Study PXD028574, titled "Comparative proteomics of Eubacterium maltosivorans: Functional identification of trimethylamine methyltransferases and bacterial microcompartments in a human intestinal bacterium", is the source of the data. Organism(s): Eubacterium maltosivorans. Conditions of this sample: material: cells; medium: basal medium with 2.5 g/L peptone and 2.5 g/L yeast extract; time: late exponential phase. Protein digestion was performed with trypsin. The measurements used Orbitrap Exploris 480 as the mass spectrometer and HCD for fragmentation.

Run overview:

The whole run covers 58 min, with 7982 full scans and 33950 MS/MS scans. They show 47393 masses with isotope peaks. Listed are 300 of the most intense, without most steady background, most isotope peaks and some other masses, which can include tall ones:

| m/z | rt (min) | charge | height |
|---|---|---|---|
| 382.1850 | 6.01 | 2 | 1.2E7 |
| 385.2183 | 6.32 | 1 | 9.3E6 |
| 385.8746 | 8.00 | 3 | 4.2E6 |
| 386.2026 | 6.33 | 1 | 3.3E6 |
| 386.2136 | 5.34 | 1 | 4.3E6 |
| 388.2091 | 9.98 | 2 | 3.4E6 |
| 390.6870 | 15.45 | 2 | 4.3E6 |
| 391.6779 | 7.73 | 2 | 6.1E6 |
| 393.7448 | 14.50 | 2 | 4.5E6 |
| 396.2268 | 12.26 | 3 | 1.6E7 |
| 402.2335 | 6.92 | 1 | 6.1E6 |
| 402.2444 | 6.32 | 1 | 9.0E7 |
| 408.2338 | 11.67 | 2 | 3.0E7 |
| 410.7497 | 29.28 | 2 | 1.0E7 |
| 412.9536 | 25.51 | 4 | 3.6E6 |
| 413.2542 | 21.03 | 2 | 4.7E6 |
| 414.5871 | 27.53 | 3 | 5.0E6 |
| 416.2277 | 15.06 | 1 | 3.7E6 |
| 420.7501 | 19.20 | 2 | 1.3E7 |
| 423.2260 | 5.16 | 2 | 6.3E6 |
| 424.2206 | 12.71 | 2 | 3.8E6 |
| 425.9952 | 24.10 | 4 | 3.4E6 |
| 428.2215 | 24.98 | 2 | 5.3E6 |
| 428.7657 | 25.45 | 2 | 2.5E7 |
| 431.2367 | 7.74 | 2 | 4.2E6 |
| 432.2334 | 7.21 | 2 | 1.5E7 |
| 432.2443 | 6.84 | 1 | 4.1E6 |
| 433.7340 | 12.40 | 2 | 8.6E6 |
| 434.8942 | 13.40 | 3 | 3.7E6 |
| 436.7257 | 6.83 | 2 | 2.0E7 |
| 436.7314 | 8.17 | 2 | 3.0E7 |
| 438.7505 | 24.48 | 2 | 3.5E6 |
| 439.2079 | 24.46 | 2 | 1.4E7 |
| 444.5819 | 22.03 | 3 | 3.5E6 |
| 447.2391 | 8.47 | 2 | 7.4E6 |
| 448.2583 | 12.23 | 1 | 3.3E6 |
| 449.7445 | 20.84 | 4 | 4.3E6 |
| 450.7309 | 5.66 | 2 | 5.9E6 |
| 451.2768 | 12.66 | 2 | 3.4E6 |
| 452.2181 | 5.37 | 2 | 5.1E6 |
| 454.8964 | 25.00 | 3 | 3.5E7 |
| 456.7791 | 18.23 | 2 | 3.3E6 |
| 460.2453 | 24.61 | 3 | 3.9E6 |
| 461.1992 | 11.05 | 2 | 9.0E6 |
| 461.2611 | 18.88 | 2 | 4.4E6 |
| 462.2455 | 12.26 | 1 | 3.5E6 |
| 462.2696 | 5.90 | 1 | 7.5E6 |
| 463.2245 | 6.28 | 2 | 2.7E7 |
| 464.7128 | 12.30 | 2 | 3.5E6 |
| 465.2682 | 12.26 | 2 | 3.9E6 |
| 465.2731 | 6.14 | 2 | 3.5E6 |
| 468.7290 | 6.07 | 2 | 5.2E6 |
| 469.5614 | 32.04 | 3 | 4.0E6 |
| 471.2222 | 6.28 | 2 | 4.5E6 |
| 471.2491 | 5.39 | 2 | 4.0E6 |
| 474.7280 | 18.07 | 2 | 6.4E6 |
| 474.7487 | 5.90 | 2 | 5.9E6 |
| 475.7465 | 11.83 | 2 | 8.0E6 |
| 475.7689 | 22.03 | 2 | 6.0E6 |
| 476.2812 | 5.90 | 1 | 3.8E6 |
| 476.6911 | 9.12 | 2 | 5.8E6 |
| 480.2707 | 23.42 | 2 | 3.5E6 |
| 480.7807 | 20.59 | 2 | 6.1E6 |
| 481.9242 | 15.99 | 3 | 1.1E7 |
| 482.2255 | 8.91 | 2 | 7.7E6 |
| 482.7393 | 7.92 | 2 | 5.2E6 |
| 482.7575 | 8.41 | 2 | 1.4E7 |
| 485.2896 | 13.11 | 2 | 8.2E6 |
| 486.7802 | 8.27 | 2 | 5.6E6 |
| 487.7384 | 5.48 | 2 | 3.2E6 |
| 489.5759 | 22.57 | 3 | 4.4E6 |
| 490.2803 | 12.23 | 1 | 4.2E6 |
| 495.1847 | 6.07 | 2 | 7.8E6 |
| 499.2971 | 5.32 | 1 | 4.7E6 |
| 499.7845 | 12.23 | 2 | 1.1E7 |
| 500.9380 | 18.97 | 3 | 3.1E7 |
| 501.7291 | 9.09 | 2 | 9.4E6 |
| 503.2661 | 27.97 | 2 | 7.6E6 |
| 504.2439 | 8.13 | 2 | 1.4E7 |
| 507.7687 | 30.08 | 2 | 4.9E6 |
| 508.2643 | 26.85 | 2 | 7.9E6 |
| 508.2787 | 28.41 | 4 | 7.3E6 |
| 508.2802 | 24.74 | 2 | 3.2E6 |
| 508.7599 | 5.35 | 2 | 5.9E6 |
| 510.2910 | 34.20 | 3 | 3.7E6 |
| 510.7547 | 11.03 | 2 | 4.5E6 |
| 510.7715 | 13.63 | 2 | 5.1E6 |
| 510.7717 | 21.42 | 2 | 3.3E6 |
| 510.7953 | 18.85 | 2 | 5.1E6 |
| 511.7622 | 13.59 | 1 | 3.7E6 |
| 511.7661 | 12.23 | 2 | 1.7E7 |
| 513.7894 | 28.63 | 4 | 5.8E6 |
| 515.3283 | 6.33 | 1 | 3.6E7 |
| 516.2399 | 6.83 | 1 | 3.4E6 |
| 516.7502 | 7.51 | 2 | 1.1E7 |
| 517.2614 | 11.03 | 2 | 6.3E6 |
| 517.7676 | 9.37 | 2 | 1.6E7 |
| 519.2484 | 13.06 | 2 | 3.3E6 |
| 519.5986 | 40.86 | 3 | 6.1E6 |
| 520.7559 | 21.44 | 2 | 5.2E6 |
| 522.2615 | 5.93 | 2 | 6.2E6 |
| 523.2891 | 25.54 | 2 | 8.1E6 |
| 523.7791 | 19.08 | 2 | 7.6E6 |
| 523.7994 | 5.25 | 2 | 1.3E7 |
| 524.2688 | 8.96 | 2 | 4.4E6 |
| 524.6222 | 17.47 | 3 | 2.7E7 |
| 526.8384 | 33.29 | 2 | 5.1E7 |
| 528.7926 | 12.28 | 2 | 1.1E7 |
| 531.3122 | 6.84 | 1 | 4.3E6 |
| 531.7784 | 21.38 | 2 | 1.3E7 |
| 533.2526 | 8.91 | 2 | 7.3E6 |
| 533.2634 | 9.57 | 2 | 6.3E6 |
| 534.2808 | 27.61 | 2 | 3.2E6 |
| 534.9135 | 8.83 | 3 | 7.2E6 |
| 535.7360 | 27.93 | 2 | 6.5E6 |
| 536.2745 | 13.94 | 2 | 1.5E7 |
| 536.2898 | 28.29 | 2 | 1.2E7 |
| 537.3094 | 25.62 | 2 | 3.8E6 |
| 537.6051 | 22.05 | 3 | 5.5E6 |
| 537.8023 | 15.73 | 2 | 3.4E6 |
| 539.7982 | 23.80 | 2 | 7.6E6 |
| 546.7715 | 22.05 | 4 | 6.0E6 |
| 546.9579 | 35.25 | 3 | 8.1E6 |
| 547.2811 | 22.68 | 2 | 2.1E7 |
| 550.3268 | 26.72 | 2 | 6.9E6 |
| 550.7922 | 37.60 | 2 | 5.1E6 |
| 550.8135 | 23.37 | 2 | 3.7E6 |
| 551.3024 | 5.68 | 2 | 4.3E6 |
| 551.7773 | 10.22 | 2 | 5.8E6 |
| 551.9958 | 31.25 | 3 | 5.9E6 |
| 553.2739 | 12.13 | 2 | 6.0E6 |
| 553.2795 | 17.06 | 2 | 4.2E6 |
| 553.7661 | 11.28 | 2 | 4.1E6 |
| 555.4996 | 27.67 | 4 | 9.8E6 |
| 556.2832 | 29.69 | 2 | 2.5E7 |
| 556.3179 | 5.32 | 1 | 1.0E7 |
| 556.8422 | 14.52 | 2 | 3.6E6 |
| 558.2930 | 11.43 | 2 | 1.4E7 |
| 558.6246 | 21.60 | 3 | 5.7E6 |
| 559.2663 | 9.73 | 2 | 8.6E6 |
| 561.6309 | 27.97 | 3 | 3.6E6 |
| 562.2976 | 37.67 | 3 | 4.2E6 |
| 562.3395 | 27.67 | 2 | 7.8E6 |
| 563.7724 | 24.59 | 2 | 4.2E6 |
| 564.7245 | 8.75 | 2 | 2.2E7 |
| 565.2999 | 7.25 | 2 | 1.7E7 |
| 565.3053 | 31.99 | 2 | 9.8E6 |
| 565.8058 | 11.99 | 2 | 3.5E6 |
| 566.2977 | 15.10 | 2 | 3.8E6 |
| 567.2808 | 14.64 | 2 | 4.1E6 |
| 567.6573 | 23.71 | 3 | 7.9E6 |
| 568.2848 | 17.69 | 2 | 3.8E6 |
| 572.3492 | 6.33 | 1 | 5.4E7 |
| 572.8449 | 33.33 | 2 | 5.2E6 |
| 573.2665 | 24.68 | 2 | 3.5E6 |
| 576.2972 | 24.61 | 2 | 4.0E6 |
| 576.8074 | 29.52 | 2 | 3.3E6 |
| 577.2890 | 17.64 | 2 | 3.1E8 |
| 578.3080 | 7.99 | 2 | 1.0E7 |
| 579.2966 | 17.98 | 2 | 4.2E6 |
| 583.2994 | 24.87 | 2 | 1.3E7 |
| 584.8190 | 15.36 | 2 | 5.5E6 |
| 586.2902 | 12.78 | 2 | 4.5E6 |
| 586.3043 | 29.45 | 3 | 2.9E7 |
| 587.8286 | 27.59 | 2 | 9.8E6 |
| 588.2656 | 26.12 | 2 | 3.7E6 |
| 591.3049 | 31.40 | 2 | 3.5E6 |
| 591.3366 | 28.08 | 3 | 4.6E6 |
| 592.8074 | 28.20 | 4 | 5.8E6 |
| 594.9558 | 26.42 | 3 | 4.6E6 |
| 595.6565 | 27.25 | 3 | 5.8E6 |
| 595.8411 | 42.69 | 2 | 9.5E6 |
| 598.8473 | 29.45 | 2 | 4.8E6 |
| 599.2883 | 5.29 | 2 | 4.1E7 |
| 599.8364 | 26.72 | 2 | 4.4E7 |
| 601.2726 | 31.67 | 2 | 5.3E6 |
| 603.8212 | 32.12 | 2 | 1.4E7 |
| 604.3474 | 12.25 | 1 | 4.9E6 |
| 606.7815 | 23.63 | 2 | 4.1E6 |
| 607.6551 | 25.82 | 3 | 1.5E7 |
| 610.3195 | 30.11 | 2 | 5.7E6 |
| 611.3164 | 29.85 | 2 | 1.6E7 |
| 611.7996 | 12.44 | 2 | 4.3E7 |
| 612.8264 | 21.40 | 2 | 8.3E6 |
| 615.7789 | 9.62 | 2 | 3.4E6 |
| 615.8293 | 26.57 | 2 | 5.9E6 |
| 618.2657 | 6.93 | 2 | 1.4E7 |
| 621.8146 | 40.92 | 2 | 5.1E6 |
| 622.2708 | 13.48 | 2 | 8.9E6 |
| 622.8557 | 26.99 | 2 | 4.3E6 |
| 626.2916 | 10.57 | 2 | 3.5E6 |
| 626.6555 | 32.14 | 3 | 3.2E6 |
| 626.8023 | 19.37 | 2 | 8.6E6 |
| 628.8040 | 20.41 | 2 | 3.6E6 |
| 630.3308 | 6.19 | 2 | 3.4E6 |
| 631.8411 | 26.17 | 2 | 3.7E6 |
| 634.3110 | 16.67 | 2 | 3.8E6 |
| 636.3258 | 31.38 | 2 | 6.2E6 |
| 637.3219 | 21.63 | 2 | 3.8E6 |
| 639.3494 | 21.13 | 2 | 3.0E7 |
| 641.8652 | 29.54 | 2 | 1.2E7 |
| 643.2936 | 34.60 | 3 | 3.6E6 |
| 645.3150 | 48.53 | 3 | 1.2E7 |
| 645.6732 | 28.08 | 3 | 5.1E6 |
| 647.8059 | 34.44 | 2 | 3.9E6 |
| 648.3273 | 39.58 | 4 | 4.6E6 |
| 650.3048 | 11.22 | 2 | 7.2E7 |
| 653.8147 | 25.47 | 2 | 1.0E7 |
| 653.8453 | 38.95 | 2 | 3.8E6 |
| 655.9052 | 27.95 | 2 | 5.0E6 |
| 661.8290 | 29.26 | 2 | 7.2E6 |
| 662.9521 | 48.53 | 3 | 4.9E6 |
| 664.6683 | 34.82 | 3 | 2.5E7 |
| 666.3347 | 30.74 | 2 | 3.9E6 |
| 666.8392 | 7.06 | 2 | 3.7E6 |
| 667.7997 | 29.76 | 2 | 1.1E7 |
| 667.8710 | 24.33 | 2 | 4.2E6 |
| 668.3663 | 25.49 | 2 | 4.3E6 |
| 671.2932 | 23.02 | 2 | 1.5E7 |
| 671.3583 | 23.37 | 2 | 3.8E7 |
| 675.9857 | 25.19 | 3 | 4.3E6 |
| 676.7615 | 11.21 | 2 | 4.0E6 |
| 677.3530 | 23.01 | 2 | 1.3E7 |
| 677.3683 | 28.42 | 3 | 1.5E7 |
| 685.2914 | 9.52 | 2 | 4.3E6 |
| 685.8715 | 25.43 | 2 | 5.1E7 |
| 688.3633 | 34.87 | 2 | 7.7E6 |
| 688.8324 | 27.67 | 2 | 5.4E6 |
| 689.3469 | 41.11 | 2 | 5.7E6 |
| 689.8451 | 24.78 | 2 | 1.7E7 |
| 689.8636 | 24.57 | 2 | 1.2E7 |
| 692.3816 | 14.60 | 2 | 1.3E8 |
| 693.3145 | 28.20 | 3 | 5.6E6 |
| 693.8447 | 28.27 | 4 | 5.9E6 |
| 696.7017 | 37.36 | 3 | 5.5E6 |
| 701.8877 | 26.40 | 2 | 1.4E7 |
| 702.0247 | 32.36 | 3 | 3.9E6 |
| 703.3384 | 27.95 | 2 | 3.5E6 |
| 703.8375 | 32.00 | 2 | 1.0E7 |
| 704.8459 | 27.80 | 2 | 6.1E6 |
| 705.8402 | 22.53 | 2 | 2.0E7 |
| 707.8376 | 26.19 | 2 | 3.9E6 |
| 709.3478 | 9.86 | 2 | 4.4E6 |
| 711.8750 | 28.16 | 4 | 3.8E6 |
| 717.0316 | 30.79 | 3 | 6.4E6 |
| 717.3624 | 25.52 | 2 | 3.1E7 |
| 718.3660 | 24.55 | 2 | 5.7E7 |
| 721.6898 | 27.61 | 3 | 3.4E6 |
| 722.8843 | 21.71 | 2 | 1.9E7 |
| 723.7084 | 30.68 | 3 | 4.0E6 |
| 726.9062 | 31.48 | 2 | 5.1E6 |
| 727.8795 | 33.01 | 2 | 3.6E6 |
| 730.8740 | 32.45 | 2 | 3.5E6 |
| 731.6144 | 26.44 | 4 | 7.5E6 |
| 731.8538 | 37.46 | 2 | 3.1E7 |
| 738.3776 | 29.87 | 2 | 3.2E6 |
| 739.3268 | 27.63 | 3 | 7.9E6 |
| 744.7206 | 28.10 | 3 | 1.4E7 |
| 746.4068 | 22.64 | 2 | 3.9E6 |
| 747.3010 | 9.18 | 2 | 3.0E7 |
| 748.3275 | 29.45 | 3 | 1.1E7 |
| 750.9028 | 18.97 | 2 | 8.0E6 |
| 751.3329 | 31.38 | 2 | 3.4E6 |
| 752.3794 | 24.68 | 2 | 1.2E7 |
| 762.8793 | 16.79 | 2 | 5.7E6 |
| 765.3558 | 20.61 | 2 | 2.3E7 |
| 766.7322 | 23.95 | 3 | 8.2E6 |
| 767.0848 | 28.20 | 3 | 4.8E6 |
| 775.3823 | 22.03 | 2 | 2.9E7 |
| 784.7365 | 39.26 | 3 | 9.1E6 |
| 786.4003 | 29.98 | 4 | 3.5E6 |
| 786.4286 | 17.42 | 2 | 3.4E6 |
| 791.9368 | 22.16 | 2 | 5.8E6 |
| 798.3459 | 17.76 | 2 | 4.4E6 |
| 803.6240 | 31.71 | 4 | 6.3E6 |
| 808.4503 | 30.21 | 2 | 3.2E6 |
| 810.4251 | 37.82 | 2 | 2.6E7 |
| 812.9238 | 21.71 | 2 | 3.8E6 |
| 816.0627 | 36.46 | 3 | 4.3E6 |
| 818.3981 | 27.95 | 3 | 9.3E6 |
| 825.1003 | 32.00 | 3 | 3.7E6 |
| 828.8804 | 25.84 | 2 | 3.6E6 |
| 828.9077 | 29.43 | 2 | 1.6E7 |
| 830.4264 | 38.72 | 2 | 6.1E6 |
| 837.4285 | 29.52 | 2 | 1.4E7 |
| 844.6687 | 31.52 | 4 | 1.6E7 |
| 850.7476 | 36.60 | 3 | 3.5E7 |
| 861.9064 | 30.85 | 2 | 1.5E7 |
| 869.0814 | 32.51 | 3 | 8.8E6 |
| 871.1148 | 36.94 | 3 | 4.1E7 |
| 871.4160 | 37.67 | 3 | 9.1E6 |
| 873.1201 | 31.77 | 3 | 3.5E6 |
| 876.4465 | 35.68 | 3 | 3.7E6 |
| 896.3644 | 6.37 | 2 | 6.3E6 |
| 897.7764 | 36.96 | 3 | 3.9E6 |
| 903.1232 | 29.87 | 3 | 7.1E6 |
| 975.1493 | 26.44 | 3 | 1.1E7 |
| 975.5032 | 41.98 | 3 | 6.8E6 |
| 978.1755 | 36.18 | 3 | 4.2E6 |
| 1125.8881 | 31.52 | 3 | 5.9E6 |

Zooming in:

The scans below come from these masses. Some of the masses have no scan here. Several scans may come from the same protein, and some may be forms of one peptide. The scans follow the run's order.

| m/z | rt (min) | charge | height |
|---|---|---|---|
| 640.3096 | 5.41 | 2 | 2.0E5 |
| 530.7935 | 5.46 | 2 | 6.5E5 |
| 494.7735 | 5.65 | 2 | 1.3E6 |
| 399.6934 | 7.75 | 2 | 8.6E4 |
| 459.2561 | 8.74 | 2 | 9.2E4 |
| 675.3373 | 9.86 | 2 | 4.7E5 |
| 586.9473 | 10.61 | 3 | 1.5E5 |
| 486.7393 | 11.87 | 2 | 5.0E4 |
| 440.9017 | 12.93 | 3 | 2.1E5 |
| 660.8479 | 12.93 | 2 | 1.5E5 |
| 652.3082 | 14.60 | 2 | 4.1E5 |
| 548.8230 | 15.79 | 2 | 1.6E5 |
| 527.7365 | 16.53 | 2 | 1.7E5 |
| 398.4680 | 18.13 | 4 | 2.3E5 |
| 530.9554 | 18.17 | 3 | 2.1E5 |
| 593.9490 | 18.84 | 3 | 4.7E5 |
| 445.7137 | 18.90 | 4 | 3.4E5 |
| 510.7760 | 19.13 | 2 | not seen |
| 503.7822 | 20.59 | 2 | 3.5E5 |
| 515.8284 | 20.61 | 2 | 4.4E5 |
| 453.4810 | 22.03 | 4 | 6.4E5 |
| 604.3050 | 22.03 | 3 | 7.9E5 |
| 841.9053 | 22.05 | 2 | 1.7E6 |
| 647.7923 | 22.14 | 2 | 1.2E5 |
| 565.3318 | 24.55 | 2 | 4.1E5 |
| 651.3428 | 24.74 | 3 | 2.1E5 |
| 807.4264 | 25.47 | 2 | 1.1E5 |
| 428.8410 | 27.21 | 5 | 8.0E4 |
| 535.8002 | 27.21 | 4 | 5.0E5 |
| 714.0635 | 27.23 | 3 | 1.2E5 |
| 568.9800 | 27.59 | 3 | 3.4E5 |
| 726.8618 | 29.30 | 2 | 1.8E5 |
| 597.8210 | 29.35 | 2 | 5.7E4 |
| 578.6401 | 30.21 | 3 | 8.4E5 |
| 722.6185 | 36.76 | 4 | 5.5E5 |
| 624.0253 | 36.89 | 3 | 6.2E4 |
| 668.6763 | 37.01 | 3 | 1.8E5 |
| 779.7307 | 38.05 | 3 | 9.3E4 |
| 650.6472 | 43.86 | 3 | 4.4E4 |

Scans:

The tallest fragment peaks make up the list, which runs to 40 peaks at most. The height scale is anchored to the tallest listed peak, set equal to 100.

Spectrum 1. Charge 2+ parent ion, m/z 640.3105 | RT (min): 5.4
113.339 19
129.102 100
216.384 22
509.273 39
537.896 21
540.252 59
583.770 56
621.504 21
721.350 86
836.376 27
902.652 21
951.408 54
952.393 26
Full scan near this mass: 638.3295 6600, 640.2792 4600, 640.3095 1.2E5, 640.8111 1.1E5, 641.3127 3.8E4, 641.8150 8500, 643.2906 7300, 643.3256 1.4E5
Candidates, best first:
1. LSKDDPDYAQK, 0.99
From: Glutathione peroxidase (CPZ25_017440, A0A4P9CBL7)
Fragment matches:
- 509.273: y4
- 721.350: y6
- 836.376: y7
- 951.408: y8
- 540.252: y9^2
- 583.770: y10^2
- 129.102: y1-H2O

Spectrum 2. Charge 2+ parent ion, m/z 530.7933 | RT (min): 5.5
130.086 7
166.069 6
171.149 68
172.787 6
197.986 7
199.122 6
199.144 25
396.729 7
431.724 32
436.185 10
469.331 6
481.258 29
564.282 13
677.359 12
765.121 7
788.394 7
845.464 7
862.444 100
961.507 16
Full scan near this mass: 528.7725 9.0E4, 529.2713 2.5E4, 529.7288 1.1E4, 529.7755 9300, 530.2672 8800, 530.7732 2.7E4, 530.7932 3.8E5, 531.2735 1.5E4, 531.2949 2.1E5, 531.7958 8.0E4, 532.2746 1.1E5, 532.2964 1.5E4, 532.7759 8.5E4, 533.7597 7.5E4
Candidates, best first:
1. VVGQIKEGCK, 0.99
From: Triosephosphate isomerase (tpiA, A0A4P9CB37)
Fragment matches:
- 436.185: y4
- 564.282: y5
- 677.359: y6
- 862.444: y8
- 431.724: y8^2
- 961.507: y9
- 481.258: y9^2
- 199.144: b2
- 130.086: y1-NH3
- 788.394: y7-NH3
- 171.149: a2

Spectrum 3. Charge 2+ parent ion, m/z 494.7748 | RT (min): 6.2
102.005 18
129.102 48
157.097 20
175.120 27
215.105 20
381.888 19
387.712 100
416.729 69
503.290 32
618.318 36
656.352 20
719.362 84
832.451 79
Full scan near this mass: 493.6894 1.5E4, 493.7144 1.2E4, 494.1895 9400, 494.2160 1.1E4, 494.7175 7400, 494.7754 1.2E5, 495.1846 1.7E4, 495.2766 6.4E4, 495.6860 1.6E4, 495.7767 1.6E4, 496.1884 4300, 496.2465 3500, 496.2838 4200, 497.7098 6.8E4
Candidates, best first:
1. GVLTDKEAR, 0.99
From: Small ribosomal subunit protein uS8 (rpsH, A0A4P9CAB1)
Fragment matches:
- 175.120: y1
- 503.290: y4
- 618.318: y5
- 719.362: y6
- 832.451: y7
- 416.729: y7^2
- 157.097: b2
- 129.102: a2

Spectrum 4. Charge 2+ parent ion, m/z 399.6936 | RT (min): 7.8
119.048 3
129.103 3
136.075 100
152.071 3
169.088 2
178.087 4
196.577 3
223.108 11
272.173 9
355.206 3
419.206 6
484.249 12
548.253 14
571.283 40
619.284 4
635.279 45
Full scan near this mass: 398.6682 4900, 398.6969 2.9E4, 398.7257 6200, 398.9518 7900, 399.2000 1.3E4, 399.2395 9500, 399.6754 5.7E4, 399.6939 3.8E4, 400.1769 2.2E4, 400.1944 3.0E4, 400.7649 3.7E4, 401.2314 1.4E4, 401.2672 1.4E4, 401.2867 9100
Candidates, best first: not identified

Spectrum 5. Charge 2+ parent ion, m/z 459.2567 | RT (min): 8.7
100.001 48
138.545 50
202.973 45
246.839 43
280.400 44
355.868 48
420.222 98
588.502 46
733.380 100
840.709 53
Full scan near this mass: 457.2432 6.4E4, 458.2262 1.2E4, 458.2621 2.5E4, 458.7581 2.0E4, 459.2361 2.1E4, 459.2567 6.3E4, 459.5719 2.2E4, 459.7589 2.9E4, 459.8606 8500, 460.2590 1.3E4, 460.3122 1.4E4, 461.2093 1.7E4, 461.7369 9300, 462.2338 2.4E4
Candidates, best first:
1. LAEAIGTSR, 0.90
From: XRE family transcriptional regulator (CPZ25_019980, A0A4P9CEY9)
Fragment matches:
- 420.222: y4
- 733.380: y7

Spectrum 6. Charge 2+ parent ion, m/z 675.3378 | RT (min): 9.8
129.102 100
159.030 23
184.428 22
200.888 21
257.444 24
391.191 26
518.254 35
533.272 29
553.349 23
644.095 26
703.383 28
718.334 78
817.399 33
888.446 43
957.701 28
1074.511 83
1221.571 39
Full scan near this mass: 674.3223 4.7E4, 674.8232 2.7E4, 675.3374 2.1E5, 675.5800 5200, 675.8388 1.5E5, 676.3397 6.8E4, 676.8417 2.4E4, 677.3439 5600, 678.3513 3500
Candidates, best first:
1. KFDAAVAEGDQAK, 0.99
From: Small ribosomal subunit protein bS20 (rpsT, A0A4P9CCE3)
Fragment matches:
- 518.254: y5
- 718.334: y7
- 817.399: y8
- 888.446: y9
- 1074.511: y11
- 1221.571: y12
- 391.191: b3
- 533.272: b5
- 703.383: b7
- 129.102: y1-H2O

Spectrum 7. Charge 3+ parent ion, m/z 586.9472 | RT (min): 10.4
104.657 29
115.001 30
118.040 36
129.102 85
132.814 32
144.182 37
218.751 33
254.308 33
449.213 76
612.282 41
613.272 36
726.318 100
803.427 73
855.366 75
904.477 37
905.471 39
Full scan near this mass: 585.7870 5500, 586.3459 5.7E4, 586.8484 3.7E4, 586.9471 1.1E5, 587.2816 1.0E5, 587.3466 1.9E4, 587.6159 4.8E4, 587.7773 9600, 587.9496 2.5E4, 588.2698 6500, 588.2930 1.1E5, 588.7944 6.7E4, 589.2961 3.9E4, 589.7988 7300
Candidates, best first:
1. REYYNETDEAVNKK, 0.90
From: Triosephosphate isomerase (tpiA, A0A4P9CB37)
Fragment matches:
- 803.427: y7
- 904.477: y8
- 449.213: b3
- 612.282: b4
- 726.318: b5
- 855.366: b6
- 129.102: y1-H2O

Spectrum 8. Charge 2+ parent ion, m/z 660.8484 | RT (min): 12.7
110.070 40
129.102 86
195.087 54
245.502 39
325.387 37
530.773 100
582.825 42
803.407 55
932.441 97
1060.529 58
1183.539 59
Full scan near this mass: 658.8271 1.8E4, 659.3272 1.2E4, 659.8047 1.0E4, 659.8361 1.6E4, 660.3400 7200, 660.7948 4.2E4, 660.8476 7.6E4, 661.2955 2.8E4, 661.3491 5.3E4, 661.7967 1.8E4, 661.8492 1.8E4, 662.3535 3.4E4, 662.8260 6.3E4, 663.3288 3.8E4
Candidates, best first:
1. FLKENDNATIR, 0.90
From: Elongation factor P (efp, A0A4P9CCF5)
Fragment matches:
- 803.407: y7
- 1060.529: y9
- 530.773: y9^2
- 932.441: b8

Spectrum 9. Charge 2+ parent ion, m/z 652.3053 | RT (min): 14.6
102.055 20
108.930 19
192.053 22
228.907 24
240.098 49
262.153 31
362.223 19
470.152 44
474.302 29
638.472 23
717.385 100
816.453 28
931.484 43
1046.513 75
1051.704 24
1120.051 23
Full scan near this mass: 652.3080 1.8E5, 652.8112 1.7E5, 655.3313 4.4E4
Candidates, best first:
1. EQDDVNEIVSR, 0.90
From: Arginine repressor (argR, A0A4P9CFF2)
Fragment matches:
- 262.153: y2
- 474.302: y4
- 717.385: y6
- 816.453: y7
- 931.484: y8
- 1046.513: y9
- 240.098: b2-H2O
- 470.152: b4-H2O
- 102.055: a1

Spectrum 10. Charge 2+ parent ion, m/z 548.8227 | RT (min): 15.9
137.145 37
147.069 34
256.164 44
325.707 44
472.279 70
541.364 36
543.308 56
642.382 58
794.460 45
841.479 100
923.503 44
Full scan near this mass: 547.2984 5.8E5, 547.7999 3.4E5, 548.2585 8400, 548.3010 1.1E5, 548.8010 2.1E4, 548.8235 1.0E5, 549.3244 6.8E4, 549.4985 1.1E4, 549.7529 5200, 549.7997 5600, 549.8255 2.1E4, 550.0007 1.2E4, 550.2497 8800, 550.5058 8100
Candidates, best first:
1. AALAQVAPEVK, 0.90
From: Chorismate synthase (aroC, A0A4P9CB87)
Fragment matches:
- 472.279: y4
- 543.308: y5
- 642.382: y6
- 841.479: y8
- 256.164: b3

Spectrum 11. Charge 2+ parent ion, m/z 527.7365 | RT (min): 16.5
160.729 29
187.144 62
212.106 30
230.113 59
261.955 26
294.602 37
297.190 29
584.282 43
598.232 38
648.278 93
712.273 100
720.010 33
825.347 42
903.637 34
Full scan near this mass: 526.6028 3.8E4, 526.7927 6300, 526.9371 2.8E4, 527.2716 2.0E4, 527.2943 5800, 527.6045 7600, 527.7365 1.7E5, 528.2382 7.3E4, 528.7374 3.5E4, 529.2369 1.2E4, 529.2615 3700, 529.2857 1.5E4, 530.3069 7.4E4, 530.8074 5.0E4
Candidates, best first:
1. GATLNM(+15.99)EM(+15.99)R, 0.90
From: DNA-directed RNA polymerase subunit alpha (rpoA, A0A4P9CA72)
Fragment matches:
- 598.232: y4
- 712.273: y5
- 825.347: y6
- 230.113: b3
- 648.278: y5-CH4SO
- 212.106: b3-H2O

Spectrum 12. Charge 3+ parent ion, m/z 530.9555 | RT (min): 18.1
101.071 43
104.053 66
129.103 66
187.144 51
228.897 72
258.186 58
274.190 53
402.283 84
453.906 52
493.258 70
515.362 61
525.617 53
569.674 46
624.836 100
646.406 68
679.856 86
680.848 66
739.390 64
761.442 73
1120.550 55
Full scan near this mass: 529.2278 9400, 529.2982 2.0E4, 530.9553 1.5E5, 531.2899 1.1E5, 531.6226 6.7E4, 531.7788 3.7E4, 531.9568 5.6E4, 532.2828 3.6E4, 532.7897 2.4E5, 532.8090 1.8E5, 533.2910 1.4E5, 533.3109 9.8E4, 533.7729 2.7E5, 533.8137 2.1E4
Candidates, best first:
1. LTQKTEEDMIKVR, 0.99
From: DNA-directed RNA polymerase subunit alpha (rpoA, A0A4P9CA72)
Fragment matches:
- 274.190: y2
- 402.283: y3
- 515.362: y4
- 258.186: y4^2
- 646.406: y5
- 761.442: y6
- 1120.550: y9
- 624.836: y10^2
- 739.390: y12^2
- 493.258: y12^3
- 679.856: y11-H2O^2
- 187.144: a2
- 101.071: imm Q
- 104.053: imm M

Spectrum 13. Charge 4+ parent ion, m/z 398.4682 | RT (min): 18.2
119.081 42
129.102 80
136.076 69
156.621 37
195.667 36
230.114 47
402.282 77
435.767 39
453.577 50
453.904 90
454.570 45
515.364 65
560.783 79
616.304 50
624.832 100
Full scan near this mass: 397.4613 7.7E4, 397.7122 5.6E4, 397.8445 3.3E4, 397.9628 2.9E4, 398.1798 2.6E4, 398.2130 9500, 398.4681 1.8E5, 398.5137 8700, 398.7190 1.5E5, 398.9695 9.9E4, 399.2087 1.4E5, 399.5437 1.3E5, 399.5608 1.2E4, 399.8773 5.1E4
Same neutral mass as scan 12, in a different charge state and at about the same time. Recurring here: that scan's y3, y4 and y10^2.
Candidates, best first:
1. LTQKTEEDMIKVR, 0.90
From: DNA-directed RNA polymerase subunit alpha (rpoA, A0A4P9CA72)
Fragment matches:
- 402.282: y3
- 515.364: y4
- 560.783: y9^2
- 624.832: y10^2

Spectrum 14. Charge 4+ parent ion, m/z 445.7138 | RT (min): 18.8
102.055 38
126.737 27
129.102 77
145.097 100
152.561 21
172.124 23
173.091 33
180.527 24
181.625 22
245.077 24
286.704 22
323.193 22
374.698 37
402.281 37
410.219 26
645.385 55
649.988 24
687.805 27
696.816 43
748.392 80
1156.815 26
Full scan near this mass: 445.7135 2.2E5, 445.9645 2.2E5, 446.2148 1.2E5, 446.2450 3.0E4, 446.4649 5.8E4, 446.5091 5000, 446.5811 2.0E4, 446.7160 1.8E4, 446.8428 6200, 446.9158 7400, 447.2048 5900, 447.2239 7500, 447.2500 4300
Candidates, best first:
1. TASKEEADEACGWVRK, 0.90
From: Triosephosphate isomerase (tpiA, A0A4P9CB37)
Fragment matches:
- 402.281: y3
- 645.385: y5
- 323.193: y5^2
- 748.392: y6
- 374.698: y6^2
- 410.219: y7^2
- 696.816: y12^2
- 173.091: b2
- 129.102: y1-H2O
- 687.805: y12-H2O^2
- 145.097: a2
- 245.077: internal DE
- 102.055: imm E

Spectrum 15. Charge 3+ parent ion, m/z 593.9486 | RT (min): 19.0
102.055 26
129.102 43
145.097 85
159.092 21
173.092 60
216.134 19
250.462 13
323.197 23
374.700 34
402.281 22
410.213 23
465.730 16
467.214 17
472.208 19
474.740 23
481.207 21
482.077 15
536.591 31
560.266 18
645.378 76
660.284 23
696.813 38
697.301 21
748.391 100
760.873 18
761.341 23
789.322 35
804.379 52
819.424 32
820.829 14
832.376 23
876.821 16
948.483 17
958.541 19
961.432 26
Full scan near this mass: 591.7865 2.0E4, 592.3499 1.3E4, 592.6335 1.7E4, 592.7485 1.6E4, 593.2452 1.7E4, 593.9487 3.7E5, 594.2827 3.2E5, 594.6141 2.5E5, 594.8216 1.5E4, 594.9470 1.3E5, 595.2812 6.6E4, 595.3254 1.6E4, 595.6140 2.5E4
The same neutral mass as scan 14, at another charge and at about the same time. The peaks in common include scan 14's b2, y3, y5, y5^2, y6, y6^2, y7^2 and y12^2.
Candidates, best first:
1. TASKEEADEACGWVRK, 0.99
From: Triosephosphate isomerase (tpiA, A0A4P9CB37)
Fragment matches:
- 402.281: y3
- 645.378: y5
- 323.197: y5^2
- 748.391: y6
- 374.700: y6^2
- 819.424: y7
- 410.213: y7^2
- 948.483: y8
- 474.740: y8^2
- 696.813: y12^2
- 760.873: y13^2
- 804.379: y14^2
- 536.591: y14^3
- 560.266: y15^3
- 173.092: b2
- 832.376: b8
- 481.207: b9^2
- 129.102: y1-H2O
- 465.730: y8-H2O^2
- 472.208: b9-H2O^2
- 145.097: a2
- 216.134: internal SK
- 102.055: imm E
- 159.092: imm W

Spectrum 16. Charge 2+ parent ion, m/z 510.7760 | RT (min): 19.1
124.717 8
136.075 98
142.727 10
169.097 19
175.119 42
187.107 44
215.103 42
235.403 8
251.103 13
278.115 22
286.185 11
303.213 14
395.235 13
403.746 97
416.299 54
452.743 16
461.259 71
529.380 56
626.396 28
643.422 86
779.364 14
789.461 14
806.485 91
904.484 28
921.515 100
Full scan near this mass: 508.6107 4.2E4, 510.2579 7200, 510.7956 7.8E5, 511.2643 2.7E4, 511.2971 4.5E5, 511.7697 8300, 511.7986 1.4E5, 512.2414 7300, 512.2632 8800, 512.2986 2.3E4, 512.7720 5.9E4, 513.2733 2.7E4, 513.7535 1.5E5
Candidates, best first: unassigned
Several fragments fit a peptide of similar m/z: VDYNLLKR/2 at m/z 510.79, with y1 175.119, b2 215.103, y2 303.213, y3 416.299, y4 529.380, y5 643.422, y6 806.485, y7 921.515

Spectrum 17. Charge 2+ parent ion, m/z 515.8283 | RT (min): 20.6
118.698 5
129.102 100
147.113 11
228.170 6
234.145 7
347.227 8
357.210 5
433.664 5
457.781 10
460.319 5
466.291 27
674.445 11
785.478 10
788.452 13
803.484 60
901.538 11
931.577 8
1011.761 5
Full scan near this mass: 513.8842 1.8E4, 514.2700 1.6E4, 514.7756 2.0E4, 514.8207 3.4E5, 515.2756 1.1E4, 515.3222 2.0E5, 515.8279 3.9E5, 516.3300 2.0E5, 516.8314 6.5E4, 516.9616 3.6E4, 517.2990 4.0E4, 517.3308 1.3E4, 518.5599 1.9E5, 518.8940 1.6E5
Candidates, best first:
1. VKELTLLSK, 0.99
From: Lysine--tRNA ligase (lysS, A0A4P9C887)
Fragment matches:
- 147.113: y1
- 234.145: y2
- 347.227: y3
- 460.319: y4
- 674.445: y6
- 803.484: y7
- 931.577: y8
- 466.291: y8^2
- 228.170: b2
- 357.210: b3
- 129.102: y1-H2O
- 785.478: y7-H2O
- 457.781: y8-NH3^2

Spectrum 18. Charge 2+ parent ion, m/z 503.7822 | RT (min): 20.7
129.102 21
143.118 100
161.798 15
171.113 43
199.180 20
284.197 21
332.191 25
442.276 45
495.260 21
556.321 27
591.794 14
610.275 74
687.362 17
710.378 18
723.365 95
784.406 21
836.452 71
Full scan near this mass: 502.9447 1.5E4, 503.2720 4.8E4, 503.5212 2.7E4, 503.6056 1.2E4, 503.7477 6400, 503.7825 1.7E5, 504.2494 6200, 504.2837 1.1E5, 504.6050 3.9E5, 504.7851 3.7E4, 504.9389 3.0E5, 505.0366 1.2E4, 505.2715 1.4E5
Candidates, best first:
1. GIIIDYNAK, 0.99
From: 4-hydroxy-3-methylbut-2-enyl diphosphate reductase (ispH, A0A2A5TA71)
Fragment matches:
- 332.191: y3
- 495.260: y4
- 610.275: y5
- 723.365: y6
- 836.452: y7
- 171.113: b2
- 284.197: b3
- 129.102: y1-H2O
- 143.118: a2

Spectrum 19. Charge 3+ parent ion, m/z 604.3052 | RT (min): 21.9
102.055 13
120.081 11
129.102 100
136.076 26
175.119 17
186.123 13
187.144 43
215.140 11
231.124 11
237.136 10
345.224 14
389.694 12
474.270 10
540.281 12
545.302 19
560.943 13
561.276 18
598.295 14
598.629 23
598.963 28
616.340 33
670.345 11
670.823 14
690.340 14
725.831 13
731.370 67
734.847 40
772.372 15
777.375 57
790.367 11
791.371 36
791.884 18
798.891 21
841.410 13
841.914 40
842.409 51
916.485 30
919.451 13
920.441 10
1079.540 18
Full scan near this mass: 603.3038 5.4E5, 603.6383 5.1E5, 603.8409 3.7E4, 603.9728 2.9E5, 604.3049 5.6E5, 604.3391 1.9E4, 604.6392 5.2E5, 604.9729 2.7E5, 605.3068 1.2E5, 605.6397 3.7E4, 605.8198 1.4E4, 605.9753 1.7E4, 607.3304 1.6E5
Candidates, best first:
1. KTIEEMYGKDAAEAVR, 0.99
From: Triosephosphate isomerase (tpiA, A0A4P9CB37)
Fragment matches:
- 175.119: y1
- 345.224: y3
- 474.270: y4
- 545.302: y5
- 616.340: y6
- 731.370: y7
- 916.485: y9
- 1079.540: y10
- 540.281: y10^2
- 734.847: y13^2
- 791.371: y14^2
- 841.914: y15^2
- 598.295: b10^2
- 725.831: y13-H2O^2
- 598.629: parent-NH3^3
- 186.123: internal GK
- 187.144: internal TI-CO
- 215.140: internal TI
- 102.055: imm E
- 136.076: imm Y
- 598.963: parent-NH3^3 isotope
- 842.409: y15^2 isotope

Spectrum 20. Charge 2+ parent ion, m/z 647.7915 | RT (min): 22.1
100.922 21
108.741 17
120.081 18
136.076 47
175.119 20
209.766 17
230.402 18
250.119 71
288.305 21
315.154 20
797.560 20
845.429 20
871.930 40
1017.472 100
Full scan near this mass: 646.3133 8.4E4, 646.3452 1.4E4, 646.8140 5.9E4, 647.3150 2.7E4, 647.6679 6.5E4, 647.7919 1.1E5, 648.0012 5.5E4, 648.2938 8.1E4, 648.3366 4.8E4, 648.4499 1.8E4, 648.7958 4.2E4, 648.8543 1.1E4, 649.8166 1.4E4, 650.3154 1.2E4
Candidates, best first:
1. NYGDNEQWLR, 0.75
From: HD domain-containing protein (CPZ25_017220, A0A4P9CDI3), if the peptide is right
Fragment matches:
- 175.119: y1
- 845.429: y6
- 1017.472: y8
- 250.119: a2
- 136.076: imm Y

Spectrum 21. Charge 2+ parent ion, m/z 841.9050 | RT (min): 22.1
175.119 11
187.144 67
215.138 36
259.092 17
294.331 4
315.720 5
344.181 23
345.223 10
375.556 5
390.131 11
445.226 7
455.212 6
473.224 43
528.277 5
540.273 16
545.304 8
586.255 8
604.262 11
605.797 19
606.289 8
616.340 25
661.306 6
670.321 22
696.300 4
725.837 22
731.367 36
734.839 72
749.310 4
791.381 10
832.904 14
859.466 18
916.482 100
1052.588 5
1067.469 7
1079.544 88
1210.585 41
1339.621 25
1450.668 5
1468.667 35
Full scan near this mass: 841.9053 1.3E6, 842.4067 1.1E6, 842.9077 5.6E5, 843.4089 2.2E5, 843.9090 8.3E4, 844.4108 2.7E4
Against scan 19, the neutral mass is about 128.10 Da lighter. The peaks in common include that scan's y5, y6, y7, y9, y10, y10^2, y13^2 and y14^2.
Candidates, best first:
1. TIEEMYGKDAAEAVR, 0.99
From: Triosephosphate isomerase (tpiA, A0A4P9CB37)
Fragment matches:
- 175.119: y1
- 345.223: y3
- 545.304: y5
- 616.340: y6
- 731.367: y7
- 859.466: y8
- 916.482: y9
- 1079.544: y10
- 540.273: y10^2
- 1210.585: y11
- 605.797: y11^2
- 1339.621: y12
- 670.321: y12^2
- 1468.667: y13
- 734.839: y13^2
- 791.381: y14^2
- 215.138: b2
- 344.181: b3
- 473.224: b4
- 604.262: b5
- 1067.469: b9
- 528.277: y5-NH3
- 661.306: y12-H2O^2
- 1450.668: y13-H2O
- 725.837: y13-H2O^2
- 455.212: b4-H2O
- 586.255: b5-H2O
- 749.310: b6-H2O
- 187.144: a2
- 445.226: a4
- 832.904: parent-H2O^2
- 259.092: internal EE
- 390.131: internal EEM

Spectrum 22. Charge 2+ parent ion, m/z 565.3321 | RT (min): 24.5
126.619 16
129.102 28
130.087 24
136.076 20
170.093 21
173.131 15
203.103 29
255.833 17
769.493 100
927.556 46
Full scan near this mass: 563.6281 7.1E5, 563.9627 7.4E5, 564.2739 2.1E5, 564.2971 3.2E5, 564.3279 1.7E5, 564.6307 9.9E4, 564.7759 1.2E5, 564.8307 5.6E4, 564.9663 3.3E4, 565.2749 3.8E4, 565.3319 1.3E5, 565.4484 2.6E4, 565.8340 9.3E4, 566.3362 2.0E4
Candidates, best first:
1. TTGTPLTGIIR, 0.60
From: Chorismate synthase (aroC, A0A4P9CB87), if the peptide is right
Fragment matches:
- 769.493: y7
- 927.556: y9
- 203.103: b2

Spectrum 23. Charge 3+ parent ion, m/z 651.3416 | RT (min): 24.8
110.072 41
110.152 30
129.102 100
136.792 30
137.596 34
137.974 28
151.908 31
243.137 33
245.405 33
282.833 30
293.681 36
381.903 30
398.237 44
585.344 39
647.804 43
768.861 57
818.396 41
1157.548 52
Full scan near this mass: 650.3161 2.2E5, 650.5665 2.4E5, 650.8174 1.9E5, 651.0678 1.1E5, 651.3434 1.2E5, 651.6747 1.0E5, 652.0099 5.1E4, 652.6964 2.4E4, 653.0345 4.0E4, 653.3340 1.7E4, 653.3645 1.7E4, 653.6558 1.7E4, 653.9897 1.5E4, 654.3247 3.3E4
Candidates, best first:
1. IAREEAEEASAHLEVLGK, 0.60
From: NAD(P)-dependent oxidoreductase (CPZ25_018755, A0A4V1GMH1), if the peptide is right
Fragment matches:
- 398.237: y7^2
- 1157.548: b11
- 647.804: b12^2
- 768.861: b14^2
- 818.396: b15^2
- 129.102: y1-H2O
- 110.072: imm H

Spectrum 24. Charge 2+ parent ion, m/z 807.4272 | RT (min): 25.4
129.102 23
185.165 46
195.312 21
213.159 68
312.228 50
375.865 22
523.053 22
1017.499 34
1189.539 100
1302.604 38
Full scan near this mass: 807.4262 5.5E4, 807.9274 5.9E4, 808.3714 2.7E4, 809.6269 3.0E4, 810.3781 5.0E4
Candidates, best first:
1. LVVIGDNADINDVTR, 0.90
From: TrkA family potassium uptake protein (CPZ25_003500, A0A4P9C6V2)
Fragment matches:
- 1017.499: y9
- 1189.539: y11
- 1302.604: y12
- 213.159: b2
- 312.228: b3
- 185.165: a2

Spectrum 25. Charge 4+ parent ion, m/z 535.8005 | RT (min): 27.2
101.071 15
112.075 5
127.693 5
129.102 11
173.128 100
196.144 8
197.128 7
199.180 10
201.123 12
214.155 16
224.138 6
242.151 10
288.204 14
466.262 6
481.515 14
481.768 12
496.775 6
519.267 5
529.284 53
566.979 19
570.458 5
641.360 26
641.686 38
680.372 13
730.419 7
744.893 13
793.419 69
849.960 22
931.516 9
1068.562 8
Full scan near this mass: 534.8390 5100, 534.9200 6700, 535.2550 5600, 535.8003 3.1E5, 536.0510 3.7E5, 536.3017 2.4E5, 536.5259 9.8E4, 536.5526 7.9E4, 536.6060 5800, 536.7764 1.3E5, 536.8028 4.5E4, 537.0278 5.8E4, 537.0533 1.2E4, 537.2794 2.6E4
Candidates, best first:
1. SLQILPEKYHGLKDTELR, 0.90
From: Lysine--tRNA ligase (lysS, A0A4P9C887)
Fragment matches:
- 288.204: y2
- 931.516: y8
- 466.262: y8^2
- 1068.562: y9
- 680.372: y11^2
- 744.893: y12^2
- 793.419: y13^2
- 529.284: y13^3
- 849.960: y14^2
- 566.979: y14^3
- 201.123: b2
- 173.128: a2
- 214.155: internal LQ-CO
- 242.151: internal LQ
- 101.071: imm Q

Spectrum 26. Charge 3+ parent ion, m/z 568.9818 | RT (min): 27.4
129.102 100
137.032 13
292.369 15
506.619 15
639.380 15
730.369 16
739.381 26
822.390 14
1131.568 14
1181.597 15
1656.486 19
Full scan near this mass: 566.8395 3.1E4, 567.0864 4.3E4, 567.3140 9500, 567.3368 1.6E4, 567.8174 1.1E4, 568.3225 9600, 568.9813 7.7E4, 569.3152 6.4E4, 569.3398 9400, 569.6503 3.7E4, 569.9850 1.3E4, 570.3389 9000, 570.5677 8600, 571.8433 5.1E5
Candidates, best first:
1. KKQELIDMITAASQK via the M+1 peak, 0.45
From: Transcription termination factor Rho (rho, A0A4P9CEK1), if the peptide is right
Fragment matches:
- 129.102: b2^2

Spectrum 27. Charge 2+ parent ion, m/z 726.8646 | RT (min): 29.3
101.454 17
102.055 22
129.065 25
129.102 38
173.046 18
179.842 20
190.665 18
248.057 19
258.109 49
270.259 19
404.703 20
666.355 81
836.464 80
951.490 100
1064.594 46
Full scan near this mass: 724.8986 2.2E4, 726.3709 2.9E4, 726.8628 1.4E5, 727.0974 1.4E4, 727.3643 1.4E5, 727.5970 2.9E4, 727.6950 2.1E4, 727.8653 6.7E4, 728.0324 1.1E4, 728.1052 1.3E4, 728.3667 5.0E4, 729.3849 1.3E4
Candidates, best first:
1. AGEMLDGIGGYTIR, 0.90
From: NAD(P)-dependent oxidoreductase (CPZ25_004675, A0A2A5TG94)
Fragment matches:
- 666.355: y6
- 836.464: y8
- 951.490: y9
- 1064.594: y10
- 129.065: b2
- 258.109: b3
- 102.055: imm E

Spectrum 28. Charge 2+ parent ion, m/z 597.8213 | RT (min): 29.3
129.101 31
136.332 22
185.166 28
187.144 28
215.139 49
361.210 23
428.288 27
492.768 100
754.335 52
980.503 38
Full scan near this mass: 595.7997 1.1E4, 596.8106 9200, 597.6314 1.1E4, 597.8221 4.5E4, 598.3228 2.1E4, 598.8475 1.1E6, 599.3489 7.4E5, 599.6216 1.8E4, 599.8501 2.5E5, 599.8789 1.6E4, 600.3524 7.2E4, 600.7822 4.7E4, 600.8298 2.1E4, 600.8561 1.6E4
Candidates, best first:
1. TLLLSTEDFR, 0.60
From: HD domain-containing protein (CPZ25_017220, A0A4P9CDI3), if the peptide is right
Fragment matches:
- 754.335: y6
- 980.503: y8
- 215.139: b2
- 187.144: a2

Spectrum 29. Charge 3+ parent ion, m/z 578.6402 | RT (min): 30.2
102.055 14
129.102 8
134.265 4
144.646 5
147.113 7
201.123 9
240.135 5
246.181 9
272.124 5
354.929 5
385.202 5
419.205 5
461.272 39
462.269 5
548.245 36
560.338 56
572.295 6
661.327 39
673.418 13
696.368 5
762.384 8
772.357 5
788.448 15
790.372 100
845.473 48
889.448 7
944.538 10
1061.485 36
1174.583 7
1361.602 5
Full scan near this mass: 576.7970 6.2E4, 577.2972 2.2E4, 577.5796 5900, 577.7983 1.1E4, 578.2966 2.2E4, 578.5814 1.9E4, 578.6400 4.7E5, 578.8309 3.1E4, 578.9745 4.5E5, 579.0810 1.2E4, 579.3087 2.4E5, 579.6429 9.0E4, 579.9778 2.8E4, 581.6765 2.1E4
Candidates, best first:
1. RFDELEVGDIVGGTVK, 0.99
From: 4-hydroxy-3-methylbut-2-enyl diphosphate reductase (ispH, A0A2A5TA71)
Fragment matches:
- 147.113: y1
- 246.181: y2
- 461.272: y5
- 560.338: y6
- 673.418: y7
- 788.448: y8
- 845.473: y9
- 944.538: y10
- 419.205: b3
- 548.245: b4
- 661.327: b5
- 790.372: b6
- 889.448: b7
- 1061.485: b9
- 1174.583: b10
- 129.102: y1-H2O
- 772.357: b6-H2O
- 201.123: internal TV
- 272.124: internal VGD
- 102.055: imm E

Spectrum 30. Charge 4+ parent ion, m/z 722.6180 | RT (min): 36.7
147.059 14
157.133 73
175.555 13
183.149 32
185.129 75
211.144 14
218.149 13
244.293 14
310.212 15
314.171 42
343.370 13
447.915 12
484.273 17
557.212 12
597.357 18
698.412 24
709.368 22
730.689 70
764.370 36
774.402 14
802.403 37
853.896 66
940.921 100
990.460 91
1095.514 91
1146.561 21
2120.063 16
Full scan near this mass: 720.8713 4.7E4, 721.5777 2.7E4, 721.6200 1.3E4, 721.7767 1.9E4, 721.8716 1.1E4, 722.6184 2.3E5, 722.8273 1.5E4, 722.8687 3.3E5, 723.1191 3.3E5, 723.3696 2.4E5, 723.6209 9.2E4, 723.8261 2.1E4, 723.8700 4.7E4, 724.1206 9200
Candidates, best first:
1. ALELGLTPIVC(+71.04)CGETLEEREGGKAEAK, 0.40
From: Triosephosphate isomerase (tpiA, A0A4P9CB37), if the peptide is right
Fragment matches:
- 218.149: y2
- 709.368: y13^2
- 802.403: y15^2
- 853.896: y16^2
- 940.921: y17^2
- 990.460: y18^2
- 1095.514: y20^2
- 730.689: y20^3
- 764.370: y21^3
- 185.129: b2
- 314.171: b3
- 484.273: b5
- 597.357: b6
- 698.412: b7
- 157.133: a2
- 183.149: internal PI-CO
- 211.144: internal PI
- 310.212: internal PIV

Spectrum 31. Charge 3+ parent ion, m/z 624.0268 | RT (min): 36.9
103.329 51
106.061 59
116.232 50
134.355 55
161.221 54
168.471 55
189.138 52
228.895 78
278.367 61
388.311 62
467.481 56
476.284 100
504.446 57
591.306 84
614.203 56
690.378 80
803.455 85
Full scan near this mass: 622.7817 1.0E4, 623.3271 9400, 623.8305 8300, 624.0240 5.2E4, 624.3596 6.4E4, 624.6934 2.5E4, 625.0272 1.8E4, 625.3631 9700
Candidates, best first:
1. LVEQGKDVVVLVDSLTR, 0.90
From: Transcription termination factor Rho (rho, A0A4P9CEK1)
Fragment matches:
- 476.284: y4
- 591.306: y5
- 690.378: y6
- 803.455: y7

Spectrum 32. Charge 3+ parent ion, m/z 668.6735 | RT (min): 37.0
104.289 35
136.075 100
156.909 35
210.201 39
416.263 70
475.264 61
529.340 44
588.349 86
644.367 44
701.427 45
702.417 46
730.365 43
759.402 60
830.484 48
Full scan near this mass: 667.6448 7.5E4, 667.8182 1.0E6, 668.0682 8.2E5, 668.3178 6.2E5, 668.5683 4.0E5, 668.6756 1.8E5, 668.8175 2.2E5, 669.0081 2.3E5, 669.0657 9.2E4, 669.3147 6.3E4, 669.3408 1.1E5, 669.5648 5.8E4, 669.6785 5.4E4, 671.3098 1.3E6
Candidates, best first:
1. MIQAEDSQGLTEILSNVR, 0.60
From: Prephenate dehydrogenase (CPZ25_013970, A0A4P9CC05), if the peptide is right
Fragment matches:
- 475.264: y4
- 588.349: y5
- 701.427: y6
- 830.484: y7

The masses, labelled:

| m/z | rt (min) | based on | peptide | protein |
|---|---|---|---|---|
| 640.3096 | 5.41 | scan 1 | LSKDDPDYAQK | Glutathione peroxidase (A0A4P9CBL7) |
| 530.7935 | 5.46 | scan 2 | VVGQIKEGCK | tpiA |
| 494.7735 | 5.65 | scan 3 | GVLTDKEAR | rpsH |
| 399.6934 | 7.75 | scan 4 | unknown | - |
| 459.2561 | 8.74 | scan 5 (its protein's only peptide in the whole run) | LAEAIGTSR | XRE family transcriptional regulator (A0A4P9CEY9) (rests on one peptide) |
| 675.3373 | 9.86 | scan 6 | KFDAAVAEGDQAK | rpsT |
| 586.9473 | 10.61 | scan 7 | REYYNETDEAVNKK | tpiA |
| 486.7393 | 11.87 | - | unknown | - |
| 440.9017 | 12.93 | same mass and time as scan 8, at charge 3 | FLKENDNATIR | efp |
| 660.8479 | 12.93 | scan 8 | FLKENDNATIR | efp |
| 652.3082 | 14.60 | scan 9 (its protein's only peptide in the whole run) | EQDDVNEIVSR | argR (rests on one peptide) |
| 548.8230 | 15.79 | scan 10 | AALAQVAPEVK | aroC |
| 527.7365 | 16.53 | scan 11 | GATLNM(+15.99)EM(+15.99)R | rpoA |
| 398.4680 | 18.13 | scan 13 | LTQKTEEDMIKVR | rpoA |
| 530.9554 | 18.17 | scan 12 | LTQKTEEDMIKVR | rpoA |
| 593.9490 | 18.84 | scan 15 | TASKEEADEACGWVRK | tpiA |
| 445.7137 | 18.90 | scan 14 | TASKEEADEACGWVRK | tpiA |
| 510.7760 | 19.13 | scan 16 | unknown | - |
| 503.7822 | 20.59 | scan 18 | GIIIDYNAK | ispH |
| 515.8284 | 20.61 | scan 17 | VKELTLLSK | lysS |
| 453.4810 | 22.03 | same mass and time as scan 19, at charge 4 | KTIEEMYGKDAAEAVR | tpiA |
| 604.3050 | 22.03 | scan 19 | KTIEEMYGKDAAEAVR | tpiA |
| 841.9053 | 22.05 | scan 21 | TIEEMYGKDAAEAVR | tpiA |
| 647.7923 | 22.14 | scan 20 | NYGDNEQWLR (uncertain) | HD domain-containing protein (A0A4P9CDI3), if the peptide is right |
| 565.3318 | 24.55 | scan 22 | TTGTPLTGIIR (uncertain) | aroC, if the peptide is right |
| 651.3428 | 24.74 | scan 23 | IAREEAEEASAHLEVLGK (uncertain) | NAD(P)-dependent oxidoreductase (A0A4V1GMH1), if the peptide is right |
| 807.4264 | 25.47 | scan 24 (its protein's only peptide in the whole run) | LVVIGDNADINDVTR | TrkA family potassium uptake protein (A0A4P9C6V2) (rests on one peptide) |
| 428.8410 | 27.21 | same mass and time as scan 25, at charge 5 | SLQILPEKYHGLKDTELR | lysS |
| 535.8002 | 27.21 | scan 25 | SLQILPEKYHGLKDTELR | lysS |
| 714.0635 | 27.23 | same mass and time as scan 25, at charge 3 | SLQILPEKYHGLKDTELR | lysS |
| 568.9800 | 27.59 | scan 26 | KKQELIDMITAASQK via the M+1 peak (only a guess) | rho, if the peptide is right |
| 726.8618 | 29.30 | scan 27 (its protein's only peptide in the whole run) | AGEMLDGIGGYTIR | NAD(P)-dependent oxidoreductase (A0A2A5TG94) (rests on one peptide) |
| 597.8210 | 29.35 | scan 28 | TLLLSTEDFR (uncertain) | HD domain-containing protein (A0A4P9CDI3), if the peptide is right |
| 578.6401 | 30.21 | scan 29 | RFDELEVGDIVGGTVK | ispH |
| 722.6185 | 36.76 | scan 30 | ALELGLTPIVC(+71.04)CGETLEEREGGKAEAK (only a guess) | tpiA, if the peptide is right |
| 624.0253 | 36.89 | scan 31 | LVEQGKDVVVLVDSLTR | rho |
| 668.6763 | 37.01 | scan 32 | MIQAEDSQGLTEILSNVR (uncertain) | Prephenate dehydrogenase (A0A4P9CC05), if the peptide is right |
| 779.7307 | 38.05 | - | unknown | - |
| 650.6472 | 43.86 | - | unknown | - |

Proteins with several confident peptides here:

- Scans 2, 7, 14, 15, 19 and 21: 5 peptides of Triosephosphate isomerase (tpiA, A0A4P9CB37). These scans cover residues 99-112, 143-152 and 175-205 of its 246 residues. Scan 30 may belong here too.
- Scans 11, 12 and 13: 2 peptides of DNA-directed RNA polymerase subunit alpha (rpoA, A0A4P9CA72). These scans cover residues 133-141 and 277-289 of its 319 residues.
- Scans 17 and 25: 2 peptides of Lysine--tRNA ligase (lysS, A0A4P9C887). These scans cover residues 123-149 of its 488 residues.
- Scans 18 and 29: 2 peptides of 4-hydroxy-3-methylbut-2-enyl diphosphate reductase (ispH, A0A2A5TA71). These scans cover residues 460-468 and 498-513 of its 730 residues.